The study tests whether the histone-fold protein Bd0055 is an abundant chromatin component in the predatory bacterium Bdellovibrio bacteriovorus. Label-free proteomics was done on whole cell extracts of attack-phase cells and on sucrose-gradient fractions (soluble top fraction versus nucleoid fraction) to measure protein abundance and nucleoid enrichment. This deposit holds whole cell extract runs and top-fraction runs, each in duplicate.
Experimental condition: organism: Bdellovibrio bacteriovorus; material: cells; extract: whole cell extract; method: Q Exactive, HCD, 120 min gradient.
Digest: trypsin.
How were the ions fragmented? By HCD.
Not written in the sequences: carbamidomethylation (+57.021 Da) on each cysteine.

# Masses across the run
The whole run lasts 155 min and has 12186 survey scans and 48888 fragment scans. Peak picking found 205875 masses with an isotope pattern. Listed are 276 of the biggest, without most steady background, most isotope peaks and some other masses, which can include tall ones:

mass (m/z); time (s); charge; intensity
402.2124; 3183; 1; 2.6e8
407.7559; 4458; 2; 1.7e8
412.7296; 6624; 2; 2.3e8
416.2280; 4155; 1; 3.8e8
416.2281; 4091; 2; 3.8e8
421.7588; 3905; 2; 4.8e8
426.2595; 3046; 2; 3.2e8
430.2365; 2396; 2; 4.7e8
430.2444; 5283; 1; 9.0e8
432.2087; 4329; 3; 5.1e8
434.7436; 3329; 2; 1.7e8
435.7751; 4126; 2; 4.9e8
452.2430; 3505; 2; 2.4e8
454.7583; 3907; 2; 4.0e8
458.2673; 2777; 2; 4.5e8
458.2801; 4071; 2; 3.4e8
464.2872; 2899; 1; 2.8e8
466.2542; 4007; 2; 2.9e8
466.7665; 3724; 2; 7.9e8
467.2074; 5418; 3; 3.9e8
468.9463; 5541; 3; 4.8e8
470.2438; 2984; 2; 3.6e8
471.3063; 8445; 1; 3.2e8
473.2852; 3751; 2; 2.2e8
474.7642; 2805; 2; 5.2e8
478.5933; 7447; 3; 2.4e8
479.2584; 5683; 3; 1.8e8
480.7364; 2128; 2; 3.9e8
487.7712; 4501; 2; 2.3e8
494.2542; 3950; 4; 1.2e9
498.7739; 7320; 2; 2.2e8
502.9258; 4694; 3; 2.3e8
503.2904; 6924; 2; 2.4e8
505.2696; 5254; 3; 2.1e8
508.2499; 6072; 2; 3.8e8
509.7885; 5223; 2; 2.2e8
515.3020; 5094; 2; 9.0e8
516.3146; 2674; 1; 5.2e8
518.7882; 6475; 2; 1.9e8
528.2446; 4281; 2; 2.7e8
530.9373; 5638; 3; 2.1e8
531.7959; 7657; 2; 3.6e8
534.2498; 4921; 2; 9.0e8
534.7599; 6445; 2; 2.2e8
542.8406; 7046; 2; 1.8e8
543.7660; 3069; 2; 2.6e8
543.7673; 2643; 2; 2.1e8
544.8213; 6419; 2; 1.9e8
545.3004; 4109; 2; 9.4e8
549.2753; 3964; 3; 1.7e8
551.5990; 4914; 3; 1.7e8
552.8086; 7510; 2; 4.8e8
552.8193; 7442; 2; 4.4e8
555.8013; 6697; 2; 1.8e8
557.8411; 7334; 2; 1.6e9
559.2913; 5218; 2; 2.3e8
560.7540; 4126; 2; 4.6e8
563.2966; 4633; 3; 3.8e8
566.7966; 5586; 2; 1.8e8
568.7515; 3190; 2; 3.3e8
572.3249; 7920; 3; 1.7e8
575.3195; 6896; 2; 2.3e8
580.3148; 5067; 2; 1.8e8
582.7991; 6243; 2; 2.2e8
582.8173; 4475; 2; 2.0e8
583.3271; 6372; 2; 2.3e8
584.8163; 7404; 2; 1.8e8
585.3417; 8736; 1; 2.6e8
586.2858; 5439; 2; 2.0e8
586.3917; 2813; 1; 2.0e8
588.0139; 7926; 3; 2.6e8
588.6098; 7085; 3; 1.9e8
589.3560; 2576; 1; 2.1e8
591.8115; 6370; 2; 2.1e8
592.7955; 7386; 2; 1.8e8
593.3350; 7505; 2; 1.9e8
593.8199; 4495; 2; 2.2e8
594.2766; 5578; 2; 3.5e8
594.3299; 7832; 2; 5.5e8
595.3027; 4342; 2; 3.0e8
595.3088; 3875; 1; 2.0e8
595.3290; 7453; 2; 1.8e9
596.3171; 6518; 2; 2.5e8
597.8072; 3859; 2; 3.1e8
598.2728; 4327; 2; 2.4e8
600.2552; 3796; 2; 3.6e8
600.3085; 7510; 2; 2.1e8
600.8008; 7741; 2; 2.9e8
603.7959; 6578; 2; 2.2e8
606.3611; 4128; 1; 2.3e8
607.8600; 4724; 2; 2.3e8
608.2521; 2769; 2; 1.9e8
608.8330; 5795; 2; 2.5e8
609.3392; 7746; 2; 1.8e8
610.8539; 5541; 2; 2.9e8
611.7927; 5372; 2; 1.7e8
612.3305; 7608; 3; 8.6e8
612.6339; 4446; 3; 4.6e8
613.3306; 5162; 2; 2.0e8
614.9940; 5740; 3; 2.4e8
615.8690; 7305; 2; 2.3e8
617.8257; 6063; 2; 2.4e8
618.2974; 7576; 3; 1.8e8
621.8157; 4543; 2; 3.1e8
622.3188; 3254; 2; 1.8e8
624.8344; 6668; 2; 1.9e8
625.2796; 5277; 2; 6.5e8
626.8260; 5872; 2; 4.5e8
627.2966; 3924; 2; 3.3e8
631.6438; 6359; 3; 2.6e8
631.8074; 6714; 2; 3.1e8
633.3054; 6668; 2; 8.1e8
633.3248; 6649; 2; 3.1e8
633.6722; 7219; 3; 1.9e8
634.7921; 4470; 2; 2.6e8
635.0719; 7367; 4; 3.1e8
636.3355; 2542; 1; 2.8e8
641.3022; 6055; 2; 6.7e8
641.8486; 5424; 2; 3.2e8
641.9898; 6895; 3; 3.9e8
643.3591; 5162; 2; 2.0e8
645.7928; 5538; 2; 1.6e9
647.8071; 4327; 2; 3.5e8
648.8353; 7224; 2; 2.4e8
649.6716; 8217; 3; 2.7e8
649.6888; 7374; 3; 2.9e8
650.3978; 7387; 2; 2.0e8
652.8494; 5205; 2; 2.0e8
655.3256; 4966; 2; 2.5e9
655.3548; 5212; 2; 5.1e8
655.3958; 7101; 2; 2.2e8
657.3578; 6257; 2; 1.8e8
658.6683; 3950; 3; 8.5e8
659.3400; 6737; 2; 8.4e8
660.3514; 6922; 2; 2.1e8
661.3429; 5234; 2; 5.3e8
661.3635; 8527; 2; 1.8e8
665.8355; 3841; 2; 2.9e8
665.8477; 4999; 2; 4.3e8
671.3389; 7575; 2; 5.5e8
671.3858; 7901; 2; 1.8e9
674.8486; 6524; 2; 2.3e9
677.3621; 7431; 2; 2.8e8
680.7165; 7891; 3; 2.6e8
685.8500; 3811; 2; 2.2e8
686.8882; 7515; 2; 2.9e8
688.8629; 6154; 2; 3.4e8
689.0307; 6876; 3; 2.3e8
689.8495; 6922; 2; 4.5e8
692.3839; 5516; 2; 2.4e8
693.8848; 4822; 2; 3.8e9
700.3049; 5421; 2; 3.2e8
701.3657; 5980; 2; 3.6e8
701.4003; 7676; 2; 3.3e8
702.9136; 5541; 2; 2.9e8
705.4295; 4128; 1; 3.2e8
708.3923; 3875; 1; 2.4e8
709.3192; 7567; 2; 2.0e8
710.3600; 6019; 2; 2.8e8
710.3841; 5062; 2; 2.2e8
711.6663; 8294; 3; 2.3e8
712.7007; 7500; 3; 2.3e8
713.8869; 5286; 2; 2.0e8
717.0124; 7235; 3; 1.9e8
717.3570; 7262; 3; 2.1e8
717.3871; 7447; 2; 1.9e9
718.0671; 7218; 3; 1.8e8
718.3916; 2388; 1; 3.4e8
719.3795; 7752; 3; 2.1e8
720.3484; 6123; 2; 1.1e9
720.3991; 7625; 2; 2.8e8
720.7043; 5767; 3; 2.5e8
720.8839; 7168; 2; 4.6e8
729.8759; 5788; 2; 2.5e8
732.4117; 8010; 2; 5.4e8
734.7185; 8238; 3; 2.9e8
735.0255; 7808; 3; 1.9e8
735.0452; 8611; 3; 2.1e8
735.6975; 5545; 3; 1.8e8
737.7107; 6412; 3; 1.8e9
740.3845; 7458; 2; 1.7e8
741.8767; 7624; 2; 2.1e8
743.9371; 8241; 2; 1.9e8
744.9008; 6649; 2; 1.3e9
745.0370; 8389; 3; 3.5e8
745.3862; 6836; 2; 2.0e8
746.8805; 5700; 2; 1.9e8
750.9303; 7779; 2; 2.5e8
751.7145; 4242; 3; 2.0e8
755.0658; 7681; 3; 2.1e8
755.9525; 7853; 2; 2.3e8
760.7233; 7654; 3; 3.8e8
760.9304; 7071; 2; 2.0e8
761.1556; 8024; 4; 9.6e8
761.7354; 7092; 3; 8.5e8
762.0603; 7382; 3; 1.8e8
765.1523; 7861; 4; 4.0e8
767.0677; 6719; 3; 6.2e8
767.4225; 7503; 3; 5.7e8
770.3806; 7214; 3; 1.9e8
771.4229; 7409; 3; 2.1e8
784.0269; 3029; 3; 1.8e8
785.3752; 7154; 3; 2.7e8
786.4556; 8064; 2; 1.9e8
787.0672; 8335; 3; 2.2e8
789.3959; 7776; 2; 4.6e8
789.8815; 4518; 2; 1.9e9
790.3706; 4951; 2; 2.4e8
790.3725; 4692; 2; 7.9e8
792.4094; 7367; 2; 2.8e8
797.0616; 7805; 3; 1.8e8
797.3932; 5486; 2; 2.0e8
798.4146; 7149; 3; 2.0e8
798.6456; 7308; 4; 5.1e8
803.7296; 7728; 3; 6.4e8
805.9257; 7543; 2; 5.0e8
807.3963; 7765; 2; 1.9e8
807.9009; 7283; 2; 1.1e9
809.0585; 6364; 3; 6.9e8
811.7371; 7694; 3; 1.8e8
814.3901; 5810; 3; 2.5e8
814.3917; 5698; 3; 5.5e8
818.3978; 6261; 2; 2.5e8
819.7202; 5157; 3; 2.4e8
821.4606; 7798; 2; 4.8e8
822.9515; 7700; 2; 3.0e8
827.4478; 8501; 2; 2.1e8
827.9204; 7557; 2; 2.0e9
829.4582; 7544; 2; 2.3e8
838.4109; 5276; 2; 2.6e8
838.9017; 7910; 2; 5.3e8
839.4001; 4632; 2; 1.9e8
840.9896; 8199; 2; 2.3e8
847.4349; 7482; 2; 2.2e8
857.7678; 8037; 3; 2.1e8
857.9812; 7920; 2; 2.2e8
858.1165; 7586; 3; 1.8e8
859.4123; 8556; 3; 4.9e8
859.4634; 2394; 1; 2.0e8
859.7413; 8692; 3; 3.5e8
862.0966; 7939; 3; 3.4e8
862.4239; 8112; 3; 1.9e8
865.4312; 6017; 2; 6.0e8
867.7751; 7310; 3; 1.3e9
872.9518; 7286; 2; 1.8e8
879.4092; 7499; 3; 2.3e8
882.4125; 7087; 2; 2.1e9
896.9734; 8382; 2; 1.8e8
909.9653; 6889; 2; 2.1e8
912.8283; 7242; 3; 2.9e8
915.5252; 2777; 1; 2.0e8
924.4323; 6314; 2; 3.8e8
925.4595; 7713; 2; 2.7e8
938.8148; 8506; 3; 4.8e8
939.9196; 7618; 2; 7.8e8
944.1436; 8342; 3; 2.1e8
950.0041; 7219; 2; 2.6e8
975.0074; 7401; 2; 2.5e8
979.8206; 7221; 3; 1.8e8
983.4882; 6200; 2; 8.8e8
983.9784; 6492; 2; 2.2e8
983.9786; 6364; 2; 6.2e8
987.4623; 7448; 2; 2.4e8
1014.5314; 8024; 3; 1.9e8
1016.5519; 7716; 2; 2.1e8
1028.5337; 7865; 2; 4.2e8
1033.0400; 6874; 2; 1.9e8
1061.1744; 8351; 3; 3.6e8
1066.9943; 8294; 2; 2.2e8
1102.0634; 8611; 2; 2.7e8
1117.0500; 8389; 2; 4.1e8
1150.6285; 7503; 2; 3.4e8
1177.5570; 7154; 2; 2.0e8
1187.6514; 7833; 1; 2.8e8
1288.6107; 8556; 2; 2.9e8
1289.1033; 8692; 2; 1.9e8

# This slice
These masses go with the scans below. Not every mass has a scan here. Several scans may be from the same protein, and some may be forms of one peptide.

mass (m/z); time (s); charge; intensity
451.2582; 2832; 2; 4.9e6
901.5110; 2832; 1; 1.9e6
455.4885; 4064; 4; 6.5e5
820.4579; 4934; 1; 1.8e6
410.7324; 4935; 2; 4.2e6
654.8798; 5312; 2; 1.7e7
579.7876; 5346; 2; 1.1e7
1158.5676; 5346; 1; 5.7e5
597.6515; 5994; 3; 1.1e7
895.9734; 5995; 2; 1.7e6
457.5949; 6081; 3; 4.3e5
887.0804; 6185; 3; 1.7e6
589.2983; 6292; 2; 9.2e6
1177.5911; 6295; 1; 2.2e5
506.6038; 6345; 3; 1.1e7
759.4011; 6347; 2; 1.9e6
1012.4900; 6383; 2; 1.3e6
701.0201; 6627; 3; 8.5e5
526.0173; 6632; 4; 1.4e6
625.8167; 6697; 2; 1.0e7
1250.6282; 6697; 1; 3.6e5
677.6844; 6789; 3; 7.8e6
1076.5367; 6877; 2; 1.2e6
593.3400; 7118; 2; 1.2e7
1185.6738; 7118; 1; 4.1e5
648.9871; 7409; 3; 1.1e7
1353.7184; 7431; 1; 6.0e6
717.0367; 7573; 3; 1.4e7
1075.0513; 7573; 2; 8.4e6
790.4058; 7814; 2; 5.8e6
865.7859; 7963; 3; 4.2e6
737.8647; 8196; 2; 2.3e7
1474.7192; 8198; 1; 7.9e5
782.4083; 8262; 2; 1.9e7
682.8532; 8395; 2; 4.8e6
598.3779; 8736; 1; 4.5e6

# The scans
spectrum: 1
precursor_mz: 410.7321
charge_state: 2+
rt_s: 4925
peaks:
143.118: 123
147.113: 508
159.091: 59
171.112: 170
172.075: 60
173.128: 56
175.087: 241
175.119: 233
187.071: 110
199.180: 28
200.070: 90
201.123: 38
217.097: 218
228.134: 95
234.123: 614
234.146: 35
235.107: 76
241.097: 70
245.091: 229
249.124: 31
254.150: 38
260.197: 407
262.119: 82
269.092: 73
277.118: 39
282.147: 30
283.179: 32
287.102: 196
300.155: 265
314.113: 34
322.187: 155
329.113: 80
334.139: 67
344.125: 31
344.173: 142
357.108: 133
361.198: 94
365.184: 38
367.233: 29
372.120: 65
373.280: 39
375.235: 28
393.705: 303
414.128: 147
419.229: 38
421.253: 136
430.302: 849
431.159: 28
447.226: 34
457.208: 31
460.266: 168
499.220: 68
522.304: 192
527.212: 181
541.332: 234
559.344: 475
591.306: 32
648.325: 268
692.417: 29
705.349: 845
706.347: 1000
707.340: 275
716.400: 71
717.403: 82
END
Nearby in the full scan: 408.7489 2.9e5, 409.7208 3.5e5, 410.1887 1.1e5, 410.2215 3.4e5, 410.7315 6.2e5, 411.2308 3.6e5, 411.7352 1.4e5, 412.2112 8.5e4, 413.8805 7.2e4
Interpreted peaks:
y(1)	147.113
y(2)	260.197
y(3)	373.280
y(4)	430.302
y(5)	559.344
b(2)	262.119
y(5)-H2O	541.332
b(2)-NH3	245.091
b(4)-NH3	431.159
a(2)	234.123
internal EGL-H2O	282.147
internal EGL	300.155
internal FEG	334.139
internal FEGL	447.226
Rank 1: NFEGLIK
P(correct): 0.98
Likely interfering peptide: LGGMVWR (2+, m/z 409.72): b(2) 171.112, y(1) 175.119, b(3) 228.134, y(2) 361.198, y(3) 460.266, y(4) 591.306, y(5) 648.325, y(6) 705.349

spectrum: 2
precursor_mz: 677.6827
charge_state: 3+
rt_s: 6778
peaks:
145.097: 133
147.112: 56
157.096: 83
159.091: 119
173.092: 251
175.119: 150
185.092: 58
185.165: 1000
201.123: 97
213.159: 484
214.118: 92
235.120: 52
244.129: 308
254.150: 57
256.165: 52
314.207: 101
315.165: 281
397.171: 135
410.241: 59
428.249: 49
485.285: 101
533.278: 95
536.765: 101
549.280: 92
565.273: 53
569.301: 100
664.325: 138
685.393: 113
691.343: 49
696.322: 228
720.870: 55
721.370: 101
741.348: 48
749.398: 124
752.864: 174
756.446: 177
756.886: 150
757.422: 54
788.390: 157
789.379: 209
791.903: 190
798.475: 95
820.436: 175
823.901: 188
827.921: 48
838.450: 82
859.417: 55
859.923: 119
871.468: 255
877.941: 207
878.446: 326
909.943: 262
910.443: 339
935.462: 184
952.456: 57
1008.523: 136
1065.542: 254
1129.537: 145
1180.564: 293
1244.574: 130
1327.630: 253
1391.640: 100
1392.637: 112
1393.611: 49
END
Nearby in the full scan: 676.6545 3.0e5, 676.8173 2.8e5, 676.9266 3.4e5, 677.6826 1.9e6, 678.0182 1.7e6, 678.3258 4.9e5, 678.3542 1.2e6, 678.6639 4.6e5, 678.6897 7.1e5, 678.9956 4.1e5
Interpreted peaks:
y(1)	175.119
y(4)	549.280
y(6)	749.398
y(7)	820.436
y(8)	935.462
y(9)^2+	536.765
y(10)	1129.537
y(10)^2+	565.273
y(11)	1244.574
y(12)	1391.640
y(12)^2+	696.322
y(13)^2+	752.864
y(14)^2+	788.390
y(15)^2+	823.901
y(16)^2+	859.417
y(17)^2+	909.943
b(2)	213.159
b(3)	314.207
y(4)-CH4SO	485.285
y(8)-CH4SO	871.468
y(9)-CH4SO	1008.523
y(10)-CH4SO	1065.542
y(10)-CH4SO^2+	533.278
y(11)-CH4SO	1180.564
y(12)-CH4SO	1327.630
y(12)-CH4SO^2+	664.325
y(13)-CH4SO^2+	720.870
y(15)-CH4SO^2+	791.903
y(17)-CH4SO^2+	877.941
a(2)	185.165
internal AAA	214.118
internal TAA	244.129
internal AAL	256.165
internal SIN	315.165
internal SINI	428.249
y(17)-CH4SO^2+ M+1	878.446
y(17)^2+ M+1	910.443
y(12) M+1	1392.637
Rank 1: IVTAAALFDGHDASINIM[+15.9949]R
P(correct): 0.99

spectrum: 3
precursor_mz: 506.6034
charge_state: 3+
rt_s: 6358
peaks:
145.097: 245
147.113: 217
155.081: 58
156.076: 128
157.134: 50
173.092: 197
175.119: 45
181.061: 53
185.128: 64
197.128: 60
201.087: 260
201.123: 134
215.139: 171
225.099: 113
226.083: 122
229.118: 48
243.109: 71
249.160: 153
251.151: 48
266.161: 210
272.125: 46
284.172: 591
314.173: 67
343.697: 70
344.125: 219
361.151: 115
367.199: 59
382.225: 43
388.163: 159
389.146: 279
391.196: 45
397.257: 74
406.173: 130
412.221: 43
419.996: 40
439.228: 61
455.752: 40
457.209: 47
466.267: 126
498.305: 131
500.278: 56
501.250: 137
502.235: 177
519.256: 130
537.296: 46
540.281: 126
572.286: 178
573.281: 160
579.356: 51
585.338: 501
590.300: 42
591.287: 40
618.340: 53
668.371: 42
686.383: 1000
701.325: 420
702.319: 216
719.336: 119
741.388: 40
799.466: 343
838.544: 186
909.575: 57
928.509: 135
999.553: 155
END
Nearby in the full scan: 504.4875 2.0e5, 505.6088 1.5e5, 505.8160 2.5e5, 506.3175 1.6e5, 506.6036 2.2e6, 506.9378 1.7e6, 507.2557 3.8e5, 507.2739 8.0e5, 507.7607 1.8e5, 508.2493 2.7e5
Interpreted peaks:
y(1)	147.113
y(2)	284.172
y(3)	397.257
y(4)	498.305
y(5)	585.338
y(6)	686.383
y(6)^2+	343.697
y(7)	799.466
y(8)	928.509
y(9)	999.553
y(9)^2+	500.278
b(2)	243.109
b(3)	406.173
b(4)	519.256
b(6)	719.336
y(2)-H2O	266.161
y(6)-H2O	668.371
y(8)-H2O^2+	455.752
b(2)-H2O	225.099
b(2)-NH3	226.083
b(3)-H2O	388.163
b(3)-NH3	389.146
b(4)-H2O	501.250
b(4)-NH3	502.235
b(5)-H2O	572.286
b(6)-H2O	701.325
internal LA-CO	157.134
internal AE-CO	173.092
internal LA	185.128
internal IT-H2O	197.128
internal AE	201.087
internal IT	215.139
internal IH	251.151
internal LAE	314.173
internal NYL	391.196
internal STIH	439.228
Rank 1: QNYLAEITSTIHK
P(correct): 0.99

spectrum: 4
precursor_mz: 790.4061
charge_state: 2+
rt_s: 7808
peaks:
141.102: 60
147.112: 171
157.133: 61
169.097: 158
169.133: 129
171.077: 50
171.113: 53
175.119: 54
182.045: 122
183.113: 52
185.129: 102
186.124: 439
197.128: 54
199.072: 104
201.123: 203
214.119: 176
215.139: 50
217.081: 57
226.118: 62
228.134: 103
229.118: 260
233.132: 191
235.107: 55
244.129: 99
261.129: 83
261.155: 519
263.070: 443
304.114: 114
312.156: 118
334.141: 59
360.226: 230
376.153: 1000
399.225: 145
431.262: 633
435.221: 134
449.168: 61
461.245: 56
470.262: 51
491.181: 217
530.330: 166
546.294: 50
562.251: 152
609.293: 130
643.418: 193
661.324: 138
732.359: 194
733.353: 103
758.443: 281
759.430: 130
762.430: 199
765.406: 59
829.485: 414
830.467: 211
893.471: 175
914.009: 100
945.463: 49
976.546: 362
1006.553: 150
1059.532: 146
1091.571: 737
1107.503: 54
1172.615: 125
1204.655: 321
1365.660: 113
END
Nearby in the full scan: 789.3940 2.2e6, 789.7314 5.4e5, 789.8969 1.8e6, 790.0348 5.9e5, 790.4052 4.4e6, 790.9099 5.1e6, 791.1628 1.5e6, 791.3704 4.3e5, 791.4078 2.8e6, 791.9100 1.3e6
Interpreted peaks:
y(1)	147.112
y(2)	261.155
y(3)	360.226
y(4)	431.262
y(5)	530.330
y(6)	643.418
y(7)	758.443
y(8)	829.485
y(9)	976.546
y(10)	1091.571
y(10)^2+	546.294
y(11)	1204.655
b(2)	229.118
b(3)	376.153
y(2)-NH3	244.129
b(3)-CH4SO	312.156
a(2)	201.123
internal VA	171.113
internal VN-CO	186.124
internal VN	214.119
internal M[+15.9949]I-CO	233.132
internal M[+15.9949]I	261.129
internal DM[+15.9949]	263.070
internal DFA	334.141
internal ADLV	399.225
internal DFAD	449.168
internal DM[+15.9949]ID	491.181
Rank 1: IDM[+15.9949]IDFADLVAVNK
P(correct): 0.99

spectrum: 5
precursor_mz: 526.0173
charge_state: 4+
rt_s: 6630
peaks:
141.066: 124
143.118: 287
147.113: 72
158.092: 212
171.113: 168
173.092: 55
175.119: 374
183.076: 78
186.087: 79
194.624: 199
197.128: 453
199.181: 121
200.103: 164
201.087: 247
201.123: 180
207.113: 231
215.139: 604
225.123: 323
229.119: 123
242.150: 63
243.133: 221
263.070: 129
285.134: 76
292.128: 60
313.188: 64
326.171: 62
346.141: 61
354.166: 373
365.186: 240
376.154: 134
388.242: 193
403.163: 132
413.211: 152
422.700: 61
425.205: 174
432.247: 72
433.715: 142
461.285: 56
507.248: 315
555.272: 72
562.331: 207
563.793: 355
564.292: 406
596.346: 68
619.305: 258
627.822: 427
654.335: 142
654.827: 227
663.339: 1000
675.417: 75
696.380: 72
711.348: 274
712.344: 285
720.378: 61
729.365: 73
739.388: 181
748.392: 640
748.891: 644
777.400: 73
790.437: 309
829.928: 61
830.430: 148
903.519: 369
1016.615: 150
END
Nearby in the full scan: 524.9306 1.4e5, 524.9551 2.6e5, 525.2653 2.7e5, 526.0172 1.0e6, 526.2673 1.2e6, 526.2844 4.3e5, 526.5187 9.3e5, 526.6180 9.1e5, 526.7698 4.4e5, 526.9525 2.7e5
Interpreted peaks:
y(1)	175.119
y(3)	388.242
y(3)^2+	194.624
y(6)	729.365
y(6)^2+	365.186
y(7)^2+	433.715
y(8)^2+	507.248
y(9)^2+	563.793
y(10)^2+	627.822
y(11)^2+	663.339
y(13)^2+	748.392
y(14)^2+	829.928
b(2)	243.133
y(1)-NH3	158.092
y(6)-H2O	711.348
y(6)-NH3	712.344
y(9)-NH3^2+	555.272
y(10)-NH3^2+	619.305
y(11)-H2O^2+	654.335
y(11)-NH3^2+	654.827
y(13)-H2O^2+	739.388
b(2)-H2O	225.123
b(3)-H2O	354.166
b(4)-H2O	425.205
a(2)	215.139
internal GI-CO	143.118
internal GI	171.113
internal EA-CO	173.092
internal EA-H2O	183.076
internal AQ	200.103
internal EA	201.087
internal QI	242.150
internal FH	285.134
internal AYG	292.128
internal IAQ	313.188
y(9)^2+ M+1	564.292
y(13)^2+ M+1	748.891
Rank 1: ELEAYGIAQIFHPEDGRR
P(correct): 0.99
Likely interfering peptide: NADM[+15.9949]LLLDLTTGKR (3+, m/z 526.29): b(2) 186.087, y(4) 461.285, y(5) 562.331, y(6) 675.417, y(7) 790.437, y(9) 1016.615

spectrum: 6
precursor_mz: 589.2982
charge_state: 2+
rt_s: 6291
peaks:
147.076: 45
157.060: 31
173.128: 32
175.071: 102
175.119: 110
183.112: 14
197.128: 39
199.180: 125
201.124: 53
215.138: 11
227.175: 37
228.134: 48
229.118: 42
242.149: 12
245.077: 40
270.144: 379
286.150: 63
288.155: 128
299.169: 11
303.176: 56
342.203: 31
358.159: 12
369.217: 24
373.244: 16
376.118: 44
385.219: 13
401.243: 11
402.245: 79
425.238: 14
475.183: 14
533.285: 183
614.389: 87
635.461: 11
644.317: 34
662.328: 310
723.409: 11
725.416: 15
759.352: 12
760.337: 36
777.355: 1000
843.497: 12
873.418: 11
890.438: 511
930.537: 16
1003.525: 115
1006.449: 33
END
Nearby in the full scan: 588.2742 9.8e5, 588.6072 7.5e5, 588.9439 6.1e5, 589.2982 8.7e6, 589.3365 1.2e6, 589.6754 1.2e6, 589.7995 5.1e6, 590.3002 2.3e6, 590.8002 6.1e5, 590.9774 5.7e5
Interpreted peaks:
y(1)	175.119
y(2)	303.176
y(3)	402.245
y(4)	533.285
y(5)	662.328
y(6)	777.355
y(7)	890.438
y(8)	1003.525
b(2)	175.071
b(3)	288.155
b(4)	401.243
y(2)-NH3	286.150
y(3)-NH3	385.219
y(5)-H2O	644.317
y(7)-NH3	873.418
b(2)-H2O	157.060
b(3)-H2O	270.144
a(2)	147.076
a(4)	373.244
internal SL-CO	173.128
internal SL-H2O	183.112
internal LI-CO	199.180
internal SL	201.124
internal LI	227.175
internal VQ	228.134
internal ID	229.118
internal DE	245.077
internal LID	342.203
internal IDE	358.159
internal DEM	376.118
internal DEMV	475.183
Rank 1: SSLIDEMVQR
P(correct): 0.99

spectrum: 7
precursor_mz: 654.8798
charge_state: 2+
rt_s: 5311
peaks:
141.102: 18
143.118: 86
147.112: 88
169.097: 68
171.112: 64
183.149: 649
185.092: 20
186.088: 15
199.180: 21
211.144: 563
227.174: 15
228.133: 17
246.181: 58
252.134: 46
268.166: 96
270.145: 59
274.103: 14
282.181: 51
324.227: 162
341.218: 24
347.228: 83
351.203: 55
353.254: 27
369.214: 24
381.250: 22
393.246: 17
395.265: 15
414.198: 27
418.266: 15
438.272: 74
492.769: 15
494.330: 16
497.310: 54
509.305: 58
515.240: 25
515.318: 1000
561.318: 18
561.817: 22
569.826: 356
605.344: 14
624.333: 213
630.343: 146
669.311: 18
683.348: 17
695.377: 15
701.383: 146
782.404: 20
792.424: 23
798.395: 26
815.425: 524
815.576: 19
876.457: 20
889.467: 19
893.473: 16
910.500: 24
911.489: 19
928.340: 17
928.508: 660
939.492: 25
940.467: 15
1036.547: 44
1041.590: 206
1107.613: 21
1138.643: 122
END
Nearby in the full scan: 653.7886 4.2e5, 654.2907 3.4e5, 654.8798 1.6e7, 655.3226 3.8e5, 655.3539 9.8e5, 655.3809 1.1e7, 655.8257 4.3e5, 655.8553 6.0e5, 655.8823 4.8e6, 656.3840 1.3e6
Interpreted peaks:
y(1)	147.112
y(2)	246.181
y(3)	347.228
y(4)	418.266
y(5)	515.318
y(6)	630.343
y(7)	701.383
y(8)	815.425
y(9)	928.508
y(10)	1041.590
y(11)	1138.643
y(11)^2+	569.826
y(12)^2+	605.344
b(2)	171.112
b(3)	268.166
b(4)	381.250
b(5)	494.330
y(5)-H2O	497.310
y(8)-NH3	798.395
y(9)-H2O	910.500
y(9)-NH3	911.489
y(11)-NH3^2+	561.318
a(2)	143.118
a(4)	353.254
internal AP-CO	141.102
internal AP	169.097
internal PL-CO	183.149
internal NA	186.088
internal LL-CO	199.180
internal PL	211.144
internal LL	227.174
internal LN	228.133
internal PAT-H2O	252.134
internal PAT	270.145
internal APL	282.181
internal PLL	324.227
internal LLN	341.218
internal PATV	369.214
internal APLL	395.265
internal LNAD	414.198
internal PLLN	438.272
internal PLLNA	509.305
internal PLLNAD	624.333
y(11)-NH3^2+ M+1	561.817
Rank 1: VAPLLNADPATVK
P(correct): 0.99

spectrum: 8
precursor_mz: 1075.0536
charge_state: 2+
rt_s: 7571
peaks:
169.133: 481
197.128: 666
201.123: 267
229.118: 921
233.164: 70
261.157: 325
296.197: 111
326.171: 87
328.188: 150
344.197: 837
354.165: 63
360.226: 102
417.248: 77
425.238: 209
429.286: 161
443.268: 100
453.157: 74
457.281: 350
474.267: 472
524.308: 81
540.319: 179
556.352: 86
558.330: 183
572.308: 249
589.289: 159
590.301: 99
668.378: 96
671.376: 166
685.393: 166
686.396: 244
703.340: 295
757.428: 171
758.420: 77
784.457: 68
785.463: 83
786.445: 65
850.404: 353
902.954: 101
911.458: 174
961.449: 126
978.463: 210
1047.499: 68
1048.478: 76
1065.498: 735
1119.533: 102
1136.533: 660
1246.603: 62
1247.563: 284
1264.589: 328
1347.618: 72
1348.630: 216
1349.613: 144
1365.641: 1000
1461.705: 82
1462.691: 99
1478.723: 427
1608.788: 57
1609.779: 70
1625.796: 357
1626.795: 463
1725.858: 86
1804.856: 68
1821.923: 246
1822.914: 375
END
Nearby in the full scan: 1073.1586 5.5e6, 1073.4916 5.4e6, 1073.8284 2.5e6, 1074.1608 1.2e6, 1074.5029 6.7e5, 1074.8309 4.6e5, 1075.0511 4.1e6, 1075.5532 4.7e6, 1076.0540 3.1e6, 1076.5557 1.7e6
Interpreted peaks:
y(2)	261.157
y(3)	360.226
y(4)	417.248
y(5)	474.267
y(6)	589.289
y(7)	703.340
y(8)	850.404
y(9)	978.463
y(10)	1065.498
y(11)	1136.533
y(12)	1264.589
y(13)	1365.641
y(14)	1478.723
y(15)	1625.796
y(17)	1821.923
y(17)^2+	911.458
b(2)	229.118
b(3)	328.188
b(4)	425.238
b(5)	524.308
b(6)	671.376
b(7)	784.457
y(9)-NH3	961.449
y(10)-H2O	1047.499
y(10)-NH3	1048.478
y(12)-NH3	1247.563
y(13)-H2O	1347.618
y(13)-NH3	1348.630
y(14)-NH3	1461.705
y(17)-NH3^2+	902.954
a(2)	201.123
internal VP-CO	169.133
internal VP	197.128
internal VPV	296.197
internal EVP	326.171
internal PVF	344.197
internal VPVF	443.268
internal PVFL	457.281
internal PVFLT	558.330
y(15) M+1	1626.795
y(17) M+1	1822.914
Rank 1: VEVPVFLTQASQFNDGGVNK
P(correct): 0.99

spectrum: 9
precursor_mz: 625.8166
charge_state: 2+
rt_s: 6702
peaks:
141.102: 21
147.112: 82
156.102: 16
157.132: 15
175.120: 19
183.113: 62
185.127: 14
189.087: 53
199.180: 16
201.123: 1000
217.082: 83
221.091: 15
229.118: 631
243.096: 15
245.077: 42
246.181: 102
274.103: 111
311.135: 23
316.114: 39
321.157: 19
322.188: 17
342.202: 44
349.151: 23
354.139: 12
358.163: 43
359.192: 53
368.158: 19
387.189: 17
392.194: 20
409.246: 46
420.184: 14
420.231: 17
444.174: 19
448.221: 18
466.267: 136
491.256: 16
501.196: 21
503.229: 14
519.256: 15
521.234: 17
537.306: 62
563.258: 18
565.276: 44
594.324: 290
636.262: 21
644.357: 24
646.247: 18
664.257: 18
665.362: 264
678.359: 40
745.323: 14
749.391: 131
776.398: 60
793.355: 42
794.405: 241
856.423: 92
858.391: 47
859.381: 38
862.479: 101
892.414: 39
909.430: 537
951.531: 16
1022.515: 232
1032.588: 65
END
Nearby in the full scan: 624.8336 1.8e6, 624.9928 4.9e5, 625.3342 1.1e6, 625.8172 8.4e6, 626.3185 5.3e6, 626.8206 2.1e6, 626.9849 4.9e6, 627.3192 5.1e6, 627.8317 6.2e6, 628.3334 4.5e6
Interpreted peaks:
y(1)	147.112
y(2)	246.181
y(3)	409.246
y(4)	466.267
y(5)	537.306
y(6)	594.324
y(7)	665.362
y(8)	794.405
y(9)	909.430
y(10)	1022.515
b(2)	229.118
b(3)	342.202
y(8)-H2O	776.398
a(2)	201.123
internal DE-CO	217.082
internal GY	221.091
internal DE	245.077
internal DEA	316.114
internal GAGY	349.151
internal LDE	358.163
Rank 1: DLLDEAGAGYVK
P(correct): 0.99

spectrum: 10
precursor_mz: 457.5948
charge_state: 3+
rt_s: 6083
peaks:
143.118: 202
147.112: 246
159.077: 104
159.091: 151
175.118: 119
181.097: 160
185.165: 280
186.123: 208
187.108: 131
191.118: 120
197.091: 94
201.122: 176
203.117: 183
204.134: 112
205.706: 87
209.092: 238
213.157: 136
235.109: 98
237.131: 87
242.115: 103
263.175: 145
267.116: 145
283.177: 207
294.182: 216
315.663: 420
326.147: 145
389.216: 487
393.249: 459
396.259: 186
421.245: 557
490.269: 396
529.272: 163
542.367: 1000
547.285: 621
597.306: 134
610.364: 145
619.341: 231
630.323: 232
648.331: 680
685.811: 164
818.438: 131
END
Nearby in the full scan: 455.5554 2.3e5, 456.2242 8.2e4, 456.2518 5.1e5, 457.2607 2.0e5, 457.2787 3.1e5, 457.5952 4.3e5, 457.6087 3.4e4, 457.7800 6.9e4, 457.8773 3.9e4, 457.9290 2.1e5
Interpreted peaks:
y(1)	147.112
y(2)	204.134
y(5)	389.216
y(6)	490.269
y(7)	547.285
y(8)	648.331
y(10)	818.438
y(2)-H2O	186.123
y(2)-NH3	187.108
y(7)-H2O	529.272
y(8)-H2O	630.323
y(8)-H2O^2+	315.663
b(2)-H2O	209.092
b(4)-H2O	421.245
internal TG	159.077
Rank 1: EPLVLGITGTGGAGK as its M+1 isotope
P(correct): 0.99

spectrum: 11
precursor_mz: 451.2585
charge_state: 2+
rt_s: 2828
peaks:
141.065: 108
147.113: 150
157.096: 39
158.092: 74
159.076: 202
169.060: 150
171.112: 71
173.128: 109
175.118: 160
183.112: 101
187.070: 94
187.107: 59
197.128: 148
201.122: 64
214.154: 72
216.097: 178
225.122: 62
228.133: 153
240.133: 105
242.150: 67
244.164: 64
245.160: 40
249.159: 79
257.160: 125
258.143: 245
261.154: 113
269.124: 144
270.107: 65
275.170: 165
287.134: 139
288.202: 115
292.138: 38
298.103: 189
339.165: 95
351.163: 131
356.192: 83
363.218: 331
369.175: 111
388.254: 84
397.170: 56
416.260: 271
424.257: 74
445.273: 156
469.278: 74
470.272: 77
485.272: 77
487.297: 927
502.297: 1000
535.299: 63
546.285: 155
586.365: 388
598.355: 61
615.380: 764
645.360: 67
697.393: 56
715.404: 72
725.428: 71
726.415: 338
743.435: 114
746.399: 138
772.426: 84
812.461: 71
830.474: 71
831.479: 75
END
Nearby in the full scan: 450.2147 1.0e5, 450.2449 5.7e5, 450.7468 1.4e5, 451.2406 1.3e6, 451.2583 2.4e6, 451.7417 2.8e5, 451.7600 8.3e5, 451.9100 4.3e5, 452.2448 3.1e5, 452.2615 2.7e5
Interpreted peaks:
y(1)	147.113
y(2)	275.170
y(3)	388.254
y(4)	445.273
y(5)	502.297
y(6)	615.380
y(7)	743.435
y(8)	830.474
b(2)	159.076
b(3)	287.134
y(2)-H2O	257.160
y(2)-NH3	258.143
y(5)-NH3	485.272
y(6)-NH3	598.355
y(7)-NH3	726.415
y(8)-H2O	812.461
b(2)-H2O	141.065
b(3)-H2O	269.124
b(3)-NH3	270.107
internal LG	171.112
internal QL-CO	214.154
internal SQ	216.097
internal LGG	228.133
internal QL	242.150
internal QLGG	356.192
y(8) M+1	831.479
Rank 1: ASQLGGLQK
P(correct): 0.99

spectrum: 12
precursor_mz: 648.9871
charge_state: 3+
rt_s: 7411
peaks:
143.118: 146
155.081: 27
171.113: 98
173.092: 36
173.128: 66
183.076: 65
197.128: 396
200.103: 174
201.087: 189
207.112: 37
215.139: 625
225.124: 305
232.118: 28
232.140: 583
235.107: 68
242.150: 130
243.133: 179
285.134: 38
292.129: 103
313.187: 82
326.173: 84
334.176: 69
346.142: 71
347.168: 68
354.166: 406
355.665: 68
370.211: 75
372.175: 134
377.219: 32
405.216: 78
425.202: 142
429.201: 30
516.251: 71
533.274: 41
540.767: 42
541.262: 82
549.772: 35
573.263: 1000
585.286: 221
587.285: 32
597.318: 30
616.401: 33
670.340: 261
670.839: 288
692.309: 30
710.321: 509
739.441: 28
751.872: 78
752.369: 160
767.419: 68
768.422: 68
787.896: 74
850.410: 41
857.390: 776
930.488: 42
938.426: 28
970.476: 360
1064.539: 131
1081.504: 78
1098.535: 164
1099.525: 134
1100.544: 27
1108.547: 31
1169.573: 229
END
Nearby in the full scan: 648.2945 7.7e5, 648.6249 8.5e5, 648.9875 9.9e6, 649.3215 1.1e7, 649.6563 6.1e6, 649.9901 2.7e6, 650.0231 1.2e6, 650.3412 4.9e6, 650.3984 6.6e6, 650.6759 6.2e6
Against scan 5, the neutral mass is about 156.10 Da lighter. Shared peaks include scan 5's b(2). Shifted by that mass, divided by the ion's charge: scan 5's y(3) to 232.140 (y(2) here), y(6) to 573.263 (y(5) here), y(7)^2+ to 355.665 (y(6)^2+ here), y(8)^2+ to 429.201 (y(7)^2+ here), y(10)^2+ to 549.772 (y(9)^2+ here).
Interpreted peaks:
y(2)	232.140
y(3)	347.168
y(5)	573.263
y(6)	710.321
y(6)^2+	355.665
y(7)	857.390
y(7)^2+	429.201
y(8)	970.476
y(9)	1098.535
y(9)^2+	549.772
y(10)	1169.573
y(10)^2+	585.286
y(12)^2+	670.340
y(13)^2+	751.872
b(2)	243.133
b(3)	372.175
y(6)-H2O	692.309
y(9)-NH3	1081.504
y(9)-H2O^2+	540.767
y(9)-NH3^2+	541.262
b(2)-H2O	225.124
b(3)-H2O	354.166
b(4)-H2O	425.202
a(2)	215.139
internal GI-CO	143.118
internal GI	171.113
internal EA-CO	173.092
internal EA-H2O	183.076
internal AQ	200.103
internal EA	201.087
internal AY-CO	207.112
internal AY	235.107
internal QI	242.150
internal FH	285.134
internal AYG	292.129
internal IAQ	313.187
internal YGI	334.176
internal GIAQ	370.211
internal AYGI	405.216
y(12)^2+ M+1	670.839
Rank 1: ELEAYGIAQIFHPEDGR
P(correct): 0.99

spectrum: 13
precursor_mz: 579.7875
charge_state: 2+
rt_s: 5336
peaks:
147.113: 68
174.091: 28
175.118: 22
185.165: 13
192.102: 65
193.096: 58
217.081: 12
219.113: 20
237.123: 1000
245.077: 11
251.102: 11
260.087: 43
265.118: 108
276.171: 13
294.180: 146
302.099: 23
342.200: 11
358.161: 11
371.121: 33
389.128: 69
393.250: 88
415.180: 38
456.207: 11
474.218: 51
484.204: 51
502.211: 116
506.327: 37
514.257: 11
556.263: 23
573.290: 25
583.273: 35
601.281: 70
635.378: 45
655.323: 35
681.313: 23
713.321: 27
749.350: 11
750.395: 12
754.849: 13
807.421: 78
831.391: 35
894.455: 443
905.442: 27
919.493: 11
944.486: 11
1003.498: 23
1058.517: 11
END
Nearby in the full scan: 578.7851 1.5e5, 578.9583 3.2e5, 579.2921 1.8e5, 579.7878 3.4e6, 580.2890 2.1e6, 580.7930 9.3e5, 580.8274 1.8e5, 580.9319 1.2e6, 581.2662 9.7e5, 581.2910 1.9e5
Interpreted peaks:
y(1)	147.113
y(2)	294.180
y(3)	393.250
y(4)	506.327
y(5)	635.378
y(6)	750.395
y(7)	807.421
y(8)	894.455
b(2)	265.118
y(2)-H2O	276.171
a(2)	237.123
internal DE-CO	217.081
internal DE	245.077
internal YS	251.102
internal SGD	260.087
internal GDE	302.099
internal ELV	342.200
internal DEL	358.161
internal SGDE	389.128
internal GDEL	415.180
Rank 1: TYSGDELVFK
P(correct): 0.99

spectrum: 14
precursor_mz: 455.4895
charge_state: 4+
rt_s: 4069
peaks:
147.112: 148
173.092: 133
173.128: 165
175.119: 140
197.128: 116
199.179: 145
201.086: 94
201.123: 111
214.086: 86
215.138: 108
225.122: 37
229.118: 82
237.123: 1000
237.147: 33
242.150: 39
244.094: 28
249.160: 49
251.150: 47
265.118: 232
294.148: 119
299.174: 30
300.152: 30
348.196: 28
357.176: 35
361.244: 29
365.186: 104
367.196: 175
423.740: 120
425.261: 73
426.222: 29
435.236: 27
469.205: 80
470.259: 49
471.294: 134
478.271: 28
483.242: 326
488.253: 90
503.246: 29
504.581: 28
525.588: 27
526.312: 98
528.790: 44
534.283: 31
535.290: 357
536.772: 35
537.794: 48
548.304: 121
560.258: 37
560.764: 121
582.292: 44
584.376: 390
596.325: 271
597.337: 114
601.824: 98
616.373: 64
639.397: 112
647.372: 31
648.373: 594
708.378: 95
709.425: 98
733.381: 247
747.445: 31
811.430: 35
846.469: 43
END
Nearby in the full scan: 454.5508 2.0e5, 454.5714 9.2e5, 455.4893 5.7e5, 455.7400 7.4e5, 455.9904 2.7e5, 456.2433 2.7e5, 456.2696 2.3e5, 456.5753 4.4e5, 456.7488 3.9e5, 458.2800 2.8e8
Interpreted peaks:
y(1)	175.119
y(3)	426.222
y(4)	483.242
y(5)	596.325
y(6)	733.381
y(6)^2+	367.196
y(7)	846.469
y(7)^2+	423.740
y(9)^2+	537.794
y(11)^2+	601.824
b(4)	470.259
y(9)-H2O^2+	528.790
a(2)	199.179
internal LQD	357.176
Rank 1: ILQDM[+15.9949]GAEVIHLGHNR
P(correct): 0.99

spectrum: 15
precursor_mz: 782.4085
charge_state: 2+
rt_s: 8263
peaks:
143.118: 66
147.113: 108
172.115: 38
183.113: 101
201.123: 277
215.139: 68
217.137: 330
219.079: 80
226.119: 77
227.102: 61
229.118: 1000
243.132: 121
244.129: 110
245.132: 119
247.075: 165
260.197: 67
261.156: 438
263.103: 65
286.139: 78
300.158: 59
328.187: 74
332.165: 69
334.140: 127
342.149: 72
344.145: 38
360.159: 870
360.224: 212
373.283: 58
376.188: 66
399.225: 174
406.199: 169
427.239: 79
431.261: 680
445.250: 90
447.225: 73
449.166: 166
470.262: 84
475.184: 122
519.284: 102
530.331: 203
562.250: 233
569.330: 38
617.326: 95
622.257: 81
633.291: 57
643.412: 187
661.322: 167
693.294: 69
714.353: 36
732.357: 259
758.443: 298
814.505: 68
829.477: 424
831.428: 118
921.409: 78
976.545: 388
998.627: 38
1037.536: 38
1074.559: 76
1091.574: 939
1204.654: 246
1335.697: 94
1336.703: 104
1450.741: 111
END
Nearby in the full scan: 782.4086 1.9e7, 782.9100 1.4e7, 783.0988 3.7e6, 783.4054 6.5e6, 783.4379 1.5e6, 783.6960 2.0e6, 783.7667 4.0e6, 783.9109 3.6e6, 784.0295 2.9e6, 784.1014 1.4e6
Compared with scan 4, the neutral mass is about 16.00 Da lighter. Shared peaks include scan 4's y(4), y(5), y(6), y(7), y(8), y(9), y(10) and y(11). Moved by the same mass: scan 4's b(3) to 360.159.
Interpreted peaks:
y(1)	147.113
y(2)	261.156
y(3)	360.224
y(4)	431.261
y(5)	530.331
y(6)	643.412
y(7)	758.443
y(8)	829.477
y(9)	976.545
y(10)	1091.574
y(11)	1204.654
y(12)	1335.697
b(2)	229.118
b(3)	360.159
b(8)	921.409
y(2)-NH3	244.129
b(3)-H2O	342.149
a(2)	201.123
a(3)	332.165
internal MI-CO	217.137
internal DM-CO	219.079
internal MI	245.132
internal DM	247.075
internal DF	263.103
internal ADL	300.158
internal DLV	328.187
internal DFA	334.140
internal IDF	376.188
internal ADLV	399.225
internal IDFA	447.225
internal DFAD	449.166
internal DMID	475.184
y(12) M+1	1336.703
Rank 1: IDMIDFADLVAVNK
P(correct): 0.99

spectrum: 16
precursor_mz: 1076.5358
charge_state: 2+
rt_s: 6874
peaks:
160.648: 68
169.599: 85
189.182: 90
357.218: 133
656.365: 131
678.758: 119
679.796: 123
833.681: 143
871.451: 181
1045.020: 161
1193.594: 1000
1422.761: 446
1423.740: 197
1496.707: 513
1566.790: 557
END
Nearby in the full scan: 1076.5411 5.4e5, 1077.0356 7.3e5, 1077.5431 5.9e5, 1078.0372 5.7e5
Interpreted peaks:
y(10)	1193.594
y(13)	1496.707
b(3)	357.218
b(6)	656.365
Rank 1: KVEADLSSEFTAEELDQLK
P(correct): 0.60
Alternative assignments: other, probability 0.40

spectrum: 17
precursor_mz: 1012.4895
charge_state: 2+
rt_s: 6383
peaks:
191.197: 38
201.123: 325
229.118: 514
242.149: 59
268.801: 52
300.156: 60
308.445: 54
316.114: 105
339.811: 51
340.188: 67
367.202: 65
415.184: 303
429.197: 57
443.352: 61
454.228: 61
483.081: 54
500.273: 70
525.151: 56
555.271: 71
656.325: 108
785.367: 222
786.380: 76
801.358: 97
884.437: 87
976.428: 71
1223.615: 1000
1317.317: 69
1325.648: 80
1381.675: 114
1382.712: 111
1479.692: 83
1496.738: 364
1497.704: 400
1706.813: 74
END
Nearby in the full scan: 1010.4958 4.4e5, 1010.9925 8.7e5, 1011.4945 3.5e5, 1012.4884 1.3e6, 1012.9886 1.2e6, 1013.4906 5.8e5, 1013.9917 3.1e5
Interpreted peaks:
y(13)	1496.738
b(2)	229.118
b(3)	300.156
b(4)	415.184
y(13)-NH3	1479.692
y(15)-H2O	1706.813
a(2)	201.123
internal EAD	316.114
internal EADL	429.197
Rank 1: VEADLSSEFTAEELDQLK
P(correct): 0.60
Alternative assignments: other, probability 0.40

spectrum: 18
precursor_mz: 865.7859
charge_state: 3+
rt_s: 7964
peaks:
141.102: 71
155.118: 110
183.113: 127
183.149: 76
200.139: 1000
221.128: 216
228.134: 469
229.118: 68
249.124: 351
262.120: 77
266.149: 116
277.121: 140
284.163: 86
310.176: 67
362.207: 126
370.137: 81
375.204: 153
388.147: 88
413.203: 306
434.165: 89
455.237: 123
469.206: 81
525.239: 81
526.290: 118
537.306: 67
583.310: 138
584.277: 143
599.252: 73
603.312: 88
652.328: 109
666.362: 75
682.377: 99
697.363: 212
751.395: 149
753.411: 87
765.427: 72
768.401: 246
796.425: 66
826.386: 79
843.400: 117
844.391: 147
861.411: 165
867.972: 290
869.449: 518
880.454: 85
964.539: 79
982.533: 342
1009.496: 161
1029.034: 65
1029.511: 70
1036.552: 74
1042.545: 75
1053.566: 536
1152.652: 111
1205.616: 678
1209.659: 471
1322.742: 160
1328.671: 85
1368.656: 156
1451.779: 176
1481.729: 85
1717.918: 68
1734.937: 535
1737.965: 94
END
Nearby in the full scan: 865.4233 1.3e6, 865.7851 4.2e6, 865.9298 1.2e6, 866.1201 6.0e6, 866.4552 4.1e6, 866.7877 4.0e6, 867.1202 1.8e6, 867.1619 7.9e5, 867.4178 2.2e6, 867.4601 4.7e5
Interpreted peaks:
y(4)	455.237
y(5)	584.277
y(6)	697.363
y(7)	768.401
y(8)	869.449
y(9)	982.533
y(10)	1053.566
y(12)	1209.659
y(13)	1322.742
y(14)	1451.779
y(17)	1734.937
y(17)^2+	867.972
b(2)	228.134
b(3)	375.204
b(8)	861.411
y(10)-NH3	1036.552
y(17)-NH3	1717.918
b(8)-H2O	843.400
b(8)-NH3	844.391
a(2)	200.139
internal VE	229.118
internal FN	262.120
internal NGDT	388.147
internal DTVP	413.203
internal FNGD	434.165
internal PSVEL	526.290
internal PSVELG	583.310
Rank 1: NIFNGDTVPSVELGVALTAIENGHK
P(correct): 0.99

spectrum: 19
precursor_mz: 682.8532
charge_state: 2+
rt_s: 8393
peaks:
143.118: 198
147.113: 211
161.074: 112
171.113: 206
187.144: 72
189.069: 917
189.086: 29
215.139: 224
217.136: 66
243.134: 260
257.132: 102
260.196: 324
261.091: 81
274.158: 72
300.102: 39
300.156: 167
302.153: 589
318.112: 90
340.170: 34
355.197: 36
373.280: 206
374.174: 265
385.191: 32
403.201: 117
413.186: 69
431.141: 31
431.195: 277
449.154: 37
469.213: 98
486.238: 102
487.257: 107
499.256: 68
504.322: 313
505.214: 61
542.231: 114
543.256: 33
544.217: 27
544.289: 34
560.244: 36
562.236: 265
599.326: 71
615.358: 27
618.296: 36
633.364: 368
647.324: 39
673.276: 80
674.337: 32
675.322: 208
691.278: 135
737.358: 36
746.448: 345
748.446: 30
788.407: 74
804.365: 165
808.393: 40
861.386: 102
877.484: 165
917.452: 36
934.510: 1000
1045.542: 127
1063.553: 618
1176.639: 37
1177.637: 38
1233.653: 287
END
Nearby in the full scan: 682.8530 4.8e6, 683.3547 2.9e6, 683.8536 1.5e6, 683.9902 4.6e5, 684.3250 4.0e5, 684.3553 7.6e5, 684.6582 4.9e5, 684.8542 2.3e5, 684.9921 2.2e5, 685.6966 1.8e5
Interpreted peaks:
y(1)	147.113
y(2)	260.196
y(3)	373.280
y(4)	504.322
y(5)	633.364
y(6)	746.448
y(7)	877.484
y(8)	934.510
y(9)	1063.553
y(10)	1176.639
y(11)	1233.653
b(2)	189.069
b(3)	302.153
b(4)	431.195
b(8)	861.386
y(5)-H2O	615.358
y(9)-H2O	1045.542
b(4)-H2O	413.186
a(2)	161.074
a(3)	274.158
a(4)	403.201
prec-NH3^2+	674.337
internal GL-CO	143.118
internal GL	171.113
internal LE-CO	215.139
internal LE	243.134
internal EM	261.091
internal EGM-H2O	300.102
internal GLE	300.156
internal EGM	318.112
internal MIE	374.174
internal IEMI	487.257
internal MIEM	505.214
y(10) M+1	1177.637
Rank 1: MGLEGMIEMIIK
P(correct): 0.99

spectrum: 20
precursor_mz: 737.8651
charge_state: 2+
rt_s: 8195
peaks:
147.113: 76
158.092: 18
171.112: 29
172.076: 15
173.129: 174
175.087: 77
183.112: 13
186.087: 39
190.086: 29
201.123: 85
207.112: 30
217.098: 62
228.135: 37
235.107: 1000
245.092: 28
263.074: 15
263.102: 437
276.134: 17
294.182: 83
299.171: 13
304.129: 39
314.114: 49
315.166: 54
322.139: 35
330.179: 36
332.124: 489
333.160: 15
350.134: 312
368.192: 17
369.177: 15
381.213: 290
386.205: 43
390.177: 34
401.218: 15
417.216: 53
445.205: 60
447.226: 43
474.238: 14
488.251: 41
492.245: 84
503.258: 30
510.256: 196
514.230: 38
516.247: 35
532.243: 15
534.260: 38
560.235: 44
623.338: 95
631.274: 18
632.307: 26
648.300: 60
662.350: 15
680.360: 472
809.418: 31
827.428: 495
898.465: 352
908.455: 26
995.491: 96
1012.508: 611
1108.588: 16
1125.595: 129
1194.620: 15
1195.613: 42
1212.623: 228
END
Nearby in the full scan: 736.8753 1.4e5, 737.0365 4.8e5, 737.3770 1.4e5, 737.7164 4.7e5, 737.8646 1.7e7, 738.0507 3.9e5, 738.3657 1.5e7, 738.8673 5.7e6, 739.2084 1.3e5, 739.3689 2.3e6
Interpreted peaks:
y(1)	147.113
y(2)	294.182
y(3)	381.213
y(4)	510.256
y(5)	623.338
y(6)	680.360
y(7)	827.428
y(8)	898.465
y(9)	1012.508
y(10)	1125.595
y(11)	1212.623
b(2)	263.102
b(3)	350.134
b(6)	648.300
y(4)-H2O	492.245
y(6)-H2O	662.350
y(7)-H2O	809.418
y(9)-NH3	995.491
y(11)-H2O	1194.620
b(2)-H2O	245.092
b(3)-H2O	332.124
b(4)-H2O	445.205
b(5)-NH3	560.235
b(6)-NH3	631.274
a(2)	235.107
a(3)	322.139
internal NA-CO	158.092
internal GL	171.112
internal SL-CO	173.129
internal SL-H2O	183.112
internal NA	186.087
internal SL	201.123
internal LN	228.135
internal AFG	276.134
internal LNA	299.171
internal SLN	315.166
internal SLNA	386.205
internal NAFG	390.177
internal FGLE	447.226
Rank 1: DFSLNAFGLESFK
P(correct): 0.99

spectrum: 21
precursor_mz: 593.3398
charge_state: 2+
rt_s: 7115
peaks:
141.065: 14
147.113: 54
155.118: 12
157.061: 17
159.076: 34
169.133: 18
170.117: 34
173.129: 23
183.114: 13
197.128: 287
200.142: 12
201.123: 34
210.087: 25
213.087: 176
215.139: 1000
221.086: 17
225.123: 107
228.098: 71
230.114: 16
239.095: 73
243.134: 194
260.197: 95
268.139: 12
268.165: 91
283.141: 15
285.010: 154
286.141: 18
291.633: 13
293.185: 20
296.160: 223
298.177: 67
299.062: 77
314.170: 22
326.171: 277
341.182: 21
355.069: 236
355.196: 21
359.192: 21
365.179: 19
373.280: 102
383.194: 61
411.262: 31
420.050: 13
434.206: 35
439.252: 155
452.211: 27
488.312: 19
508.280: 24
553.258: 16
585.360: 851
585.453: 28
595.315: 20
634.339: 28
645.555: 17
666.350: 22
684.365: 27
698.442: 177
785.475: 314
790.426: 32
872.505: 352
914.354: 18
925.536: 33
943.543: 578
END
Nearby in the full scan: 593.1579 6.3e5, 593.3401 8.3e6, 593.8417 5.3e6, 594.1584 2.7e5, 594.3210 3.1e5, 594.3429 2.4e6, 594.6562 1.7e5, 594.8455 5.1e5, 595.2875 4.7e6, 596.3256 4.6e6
Interpreted peaks:
y(1)	147.113
y(2)	260.197
y(3)	373.280
y(4)	488.312
y(5)	585.360
y(5)^2+	293.185
y(6)	698.442
y(7)	785.475
y(8)	872.505
y(9)	943.543
b(2)	243.134
b(3)	314.170
y(9)-H2O	925.536
b(2)-H2O	225.123
b(3)-H2O	296.160
b(4)-H2O	383.194
a(2)	215.139
internal AS-H2O	141.065
internal AS	159.076
internal SL-CO	173.129
internal SL-H2O	183.114
internal SL	201.123
internal PD	213.087
internal SLP	298.177
internal LPD	326.171
internal IASS	359.192
internal LPDI	439.252
Rank 1: EIASSLPDILK
P(correct): 0.99

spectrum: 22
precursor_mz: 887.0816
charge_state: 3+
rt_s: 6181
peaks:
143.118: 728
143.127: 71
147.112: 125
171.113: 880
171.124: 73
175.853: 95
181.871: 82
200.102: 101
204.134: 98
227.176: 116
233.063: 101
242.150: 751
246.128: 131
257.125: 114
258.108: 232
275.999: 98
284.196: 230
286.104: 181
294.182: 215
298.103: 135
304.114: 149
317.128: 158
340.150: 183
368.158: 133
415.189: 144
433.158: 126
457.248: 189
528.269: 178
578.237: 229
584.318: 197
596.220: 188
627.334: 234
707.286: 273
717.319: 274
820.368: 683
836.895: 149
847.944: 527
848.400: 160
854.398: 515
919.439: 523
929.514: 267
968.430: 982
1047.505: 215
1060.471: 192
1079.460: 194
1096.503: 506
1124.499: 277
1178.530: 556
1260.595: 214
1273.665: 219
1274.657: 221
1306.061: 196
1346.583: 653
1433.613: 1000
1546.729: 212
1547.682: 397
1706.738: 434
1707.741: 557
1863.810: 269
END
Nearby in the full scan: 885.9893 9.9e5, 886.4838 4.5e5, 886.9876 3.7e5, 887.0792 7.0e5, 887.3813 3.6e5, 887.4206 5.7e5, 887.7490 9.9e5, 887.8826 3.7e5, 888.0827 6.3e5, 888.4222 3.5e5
Interpreted peaks:
y(1)	147.112
y(2)	294.182
y(3)	457.248
y(5)	717.319
y(6)	854.398
y(8)	968.430
y(9)	1096.503
y(11)	1346.583
y(12)	1433.613
y(13)	1546.729
y(14)	1706.738
y(20)^2+	1124.499
b(2)	171.113
b(3)	284.196
y(9)-NH3	1079.460
a(2)	143.118
internal AQ	200.102
internal LQ	242.150
internal GAQ	257.125
internal QE	258.108
internal GVC	317.128
y(14) M+1	1707.741
Rank 1: AVLQEGAQGVCISSYQGGHMEYFK
P(correct): 0.99
Likely interfering peptide: TSDEYMQVLEDNSDK (2+, m/z 887.38): b(3) 304.114, b(4) 433.158, b(5) 596.220, y(6) 707.286, y(7) 820.368, y(8) 919.439, y(10) 1178.530

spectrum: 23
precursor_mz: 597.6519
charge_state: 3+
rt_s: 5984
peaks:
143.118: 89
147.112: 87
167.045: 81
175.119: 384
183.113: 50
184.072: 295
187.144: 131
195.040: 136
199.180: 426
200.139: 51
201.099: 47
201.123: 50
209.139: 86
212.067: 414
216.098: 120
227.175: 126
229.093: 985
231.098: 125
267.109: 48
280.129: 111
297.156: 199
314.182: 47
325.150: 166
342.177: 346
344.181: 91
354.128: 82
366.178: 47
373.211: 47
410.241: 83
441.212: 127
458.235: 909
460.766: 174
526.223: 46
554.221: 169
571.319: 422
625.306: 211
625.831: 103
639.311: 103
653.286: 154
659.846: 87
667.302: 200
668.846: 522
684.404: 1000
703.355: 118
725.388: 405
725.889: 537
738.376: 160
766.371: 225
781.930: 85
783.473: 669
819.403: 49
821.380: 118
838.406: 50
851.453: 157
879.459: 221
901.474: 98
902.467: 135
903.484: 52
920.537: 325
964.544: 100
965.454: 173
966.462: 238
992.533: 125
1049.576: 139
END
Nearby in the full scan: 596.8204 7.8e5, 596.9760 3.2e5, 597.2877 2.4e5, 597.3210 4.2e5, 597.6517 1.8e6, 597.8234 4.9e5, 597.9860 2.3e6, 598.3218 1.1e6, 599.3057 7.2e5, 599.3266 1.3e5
Interpreted peaks:
y(1)	175.119
y(4)	458.235
y(5)	571.319
y(6)	684.404
y(7)	783.473
y(8)	920.537
y(8)^2+	460.766
y(9)	1049.576
y(12)^2+	668.846
y(13)^2+	725.388
y(14)^2+	781.930
b(2)	229.093
b(3)	342.177
y(4)-NH3	441.212
y(12)-H2O^2+	659.846
b(2)-NH3	212.067
b(3)-NH3	325.150
a(2)	201.099
a(3)	314.182
internal LS-H2O	183.113
internal IL-CO	199.180
internal LS	201.123
internal IL	227.175
internal EH	267.109
internal EHV	366.178
y(13)^2+ M+1	725.889
Rank 1: NNILSAEEHVIIPADR
P(correct): 0.99

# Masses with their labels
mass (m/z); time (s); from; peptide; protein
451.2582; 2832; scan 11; ASQLGGLQK; icmF
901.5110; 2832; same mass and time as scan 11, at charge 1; ASQLGGLQK; icmF
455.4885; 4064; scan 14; ILQDM[+15.9949]GAEVIHLGHNR; icmF
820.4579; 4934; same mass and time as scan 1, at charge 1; NFEGLIK; icmF
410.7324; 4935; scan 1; NFEGLIK; icmF
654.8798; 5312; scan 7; VAPLLNADPATVK; icmF
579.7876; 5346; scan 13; TYSGDELVFK; icmF
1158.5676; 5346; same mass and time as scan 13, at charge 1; TYSGDELVFK; icmF
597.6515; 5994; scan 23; NNILSAEEHVIIPADR; icmF
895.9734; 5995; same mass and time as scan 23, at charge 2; NNILSAEEHVIIPADR; icmF
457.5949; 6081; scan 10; EPLVLGITGTGGAGK as its M+1 isotope; icmF
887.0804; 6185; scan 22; AVLQEGAQGVCISSYQGGHMEYFK; icmF
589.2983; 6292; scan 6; SSLIDEMVQR; icmF
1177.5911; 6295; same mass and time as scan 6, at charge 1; SSLIDEMVQR; icmF
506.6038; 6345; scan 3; QNYLAEITSTIHK; icmF
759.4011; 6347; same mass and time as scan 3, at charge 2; QNYLAEITSTIHK; icmF
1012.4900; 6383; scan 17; VEADLSSEFTAEELDQLK (uncertain); icmF, if the peptide is right
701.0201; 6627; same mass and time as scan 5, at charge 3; ELEAYGIAQIFHPEDGRR; icmF
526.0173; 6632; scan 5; ELEAYGIAQIFHPEDGRR; icmF
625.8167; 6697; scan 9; DLLDEAGAGYVK; icmF
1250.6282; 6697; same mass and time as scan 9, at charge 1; DLLDEAGAGYVK; icmF
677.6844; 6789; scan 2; IVTAAALFDGHDASINIM[+15.9949]R; icmF
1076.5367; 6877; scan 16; KVEADLSSEFTAEELDQLK (uncertain); icmF, if the peptide is right
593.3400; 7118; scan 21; EIASSLPDILK; icmF
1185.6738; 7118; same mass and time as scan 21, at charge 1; EIASSLPDILK; icmF
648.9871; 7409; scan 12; ELEAYGIAQIFHPEDGR; icmF
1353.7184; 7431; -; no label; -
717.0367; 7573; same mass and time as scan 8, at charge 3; VEVPVFLTQASQFNDGGVNK; icmF
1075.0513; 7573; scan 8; VEVPVFLTQASQFNDGGVNK; icmF
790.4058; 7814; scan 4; IDM[+15.9949]IDFADLVAVNK; icmF
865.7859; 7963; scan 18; NIFNGDTVPSVELGVALTAIENGHK; icmF
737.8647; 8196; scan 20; DFSLNAFGLESFK; icmF
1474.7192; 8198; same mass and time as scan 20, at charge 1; DFSLNAFGLESFK; icmF
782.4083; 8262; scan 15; IDMIDFADLVAVNK; icmF
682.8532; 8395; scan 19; MGLEGMIEMIIK; icmF
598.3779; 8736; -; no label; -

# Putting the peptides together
- Scans 1, 2, 3, 4, 5, 6, 7, 8, 9, 10, 11, 12, 13, 14, 15, 18, 19, 20, 21, 22 and 23: 20 peptides of Fused isobutyryl-CoA mutase (icmF, Q6MLZ8). These scans cover residues 11-29, 31-46, 54-77, 81-92, 108-137, 155-192, 196-220, 274-284, 332-345, 373-392, 417-445, 457-478 and 498-514 of its 1079 residues. Scans 16 and 17 may belong here too.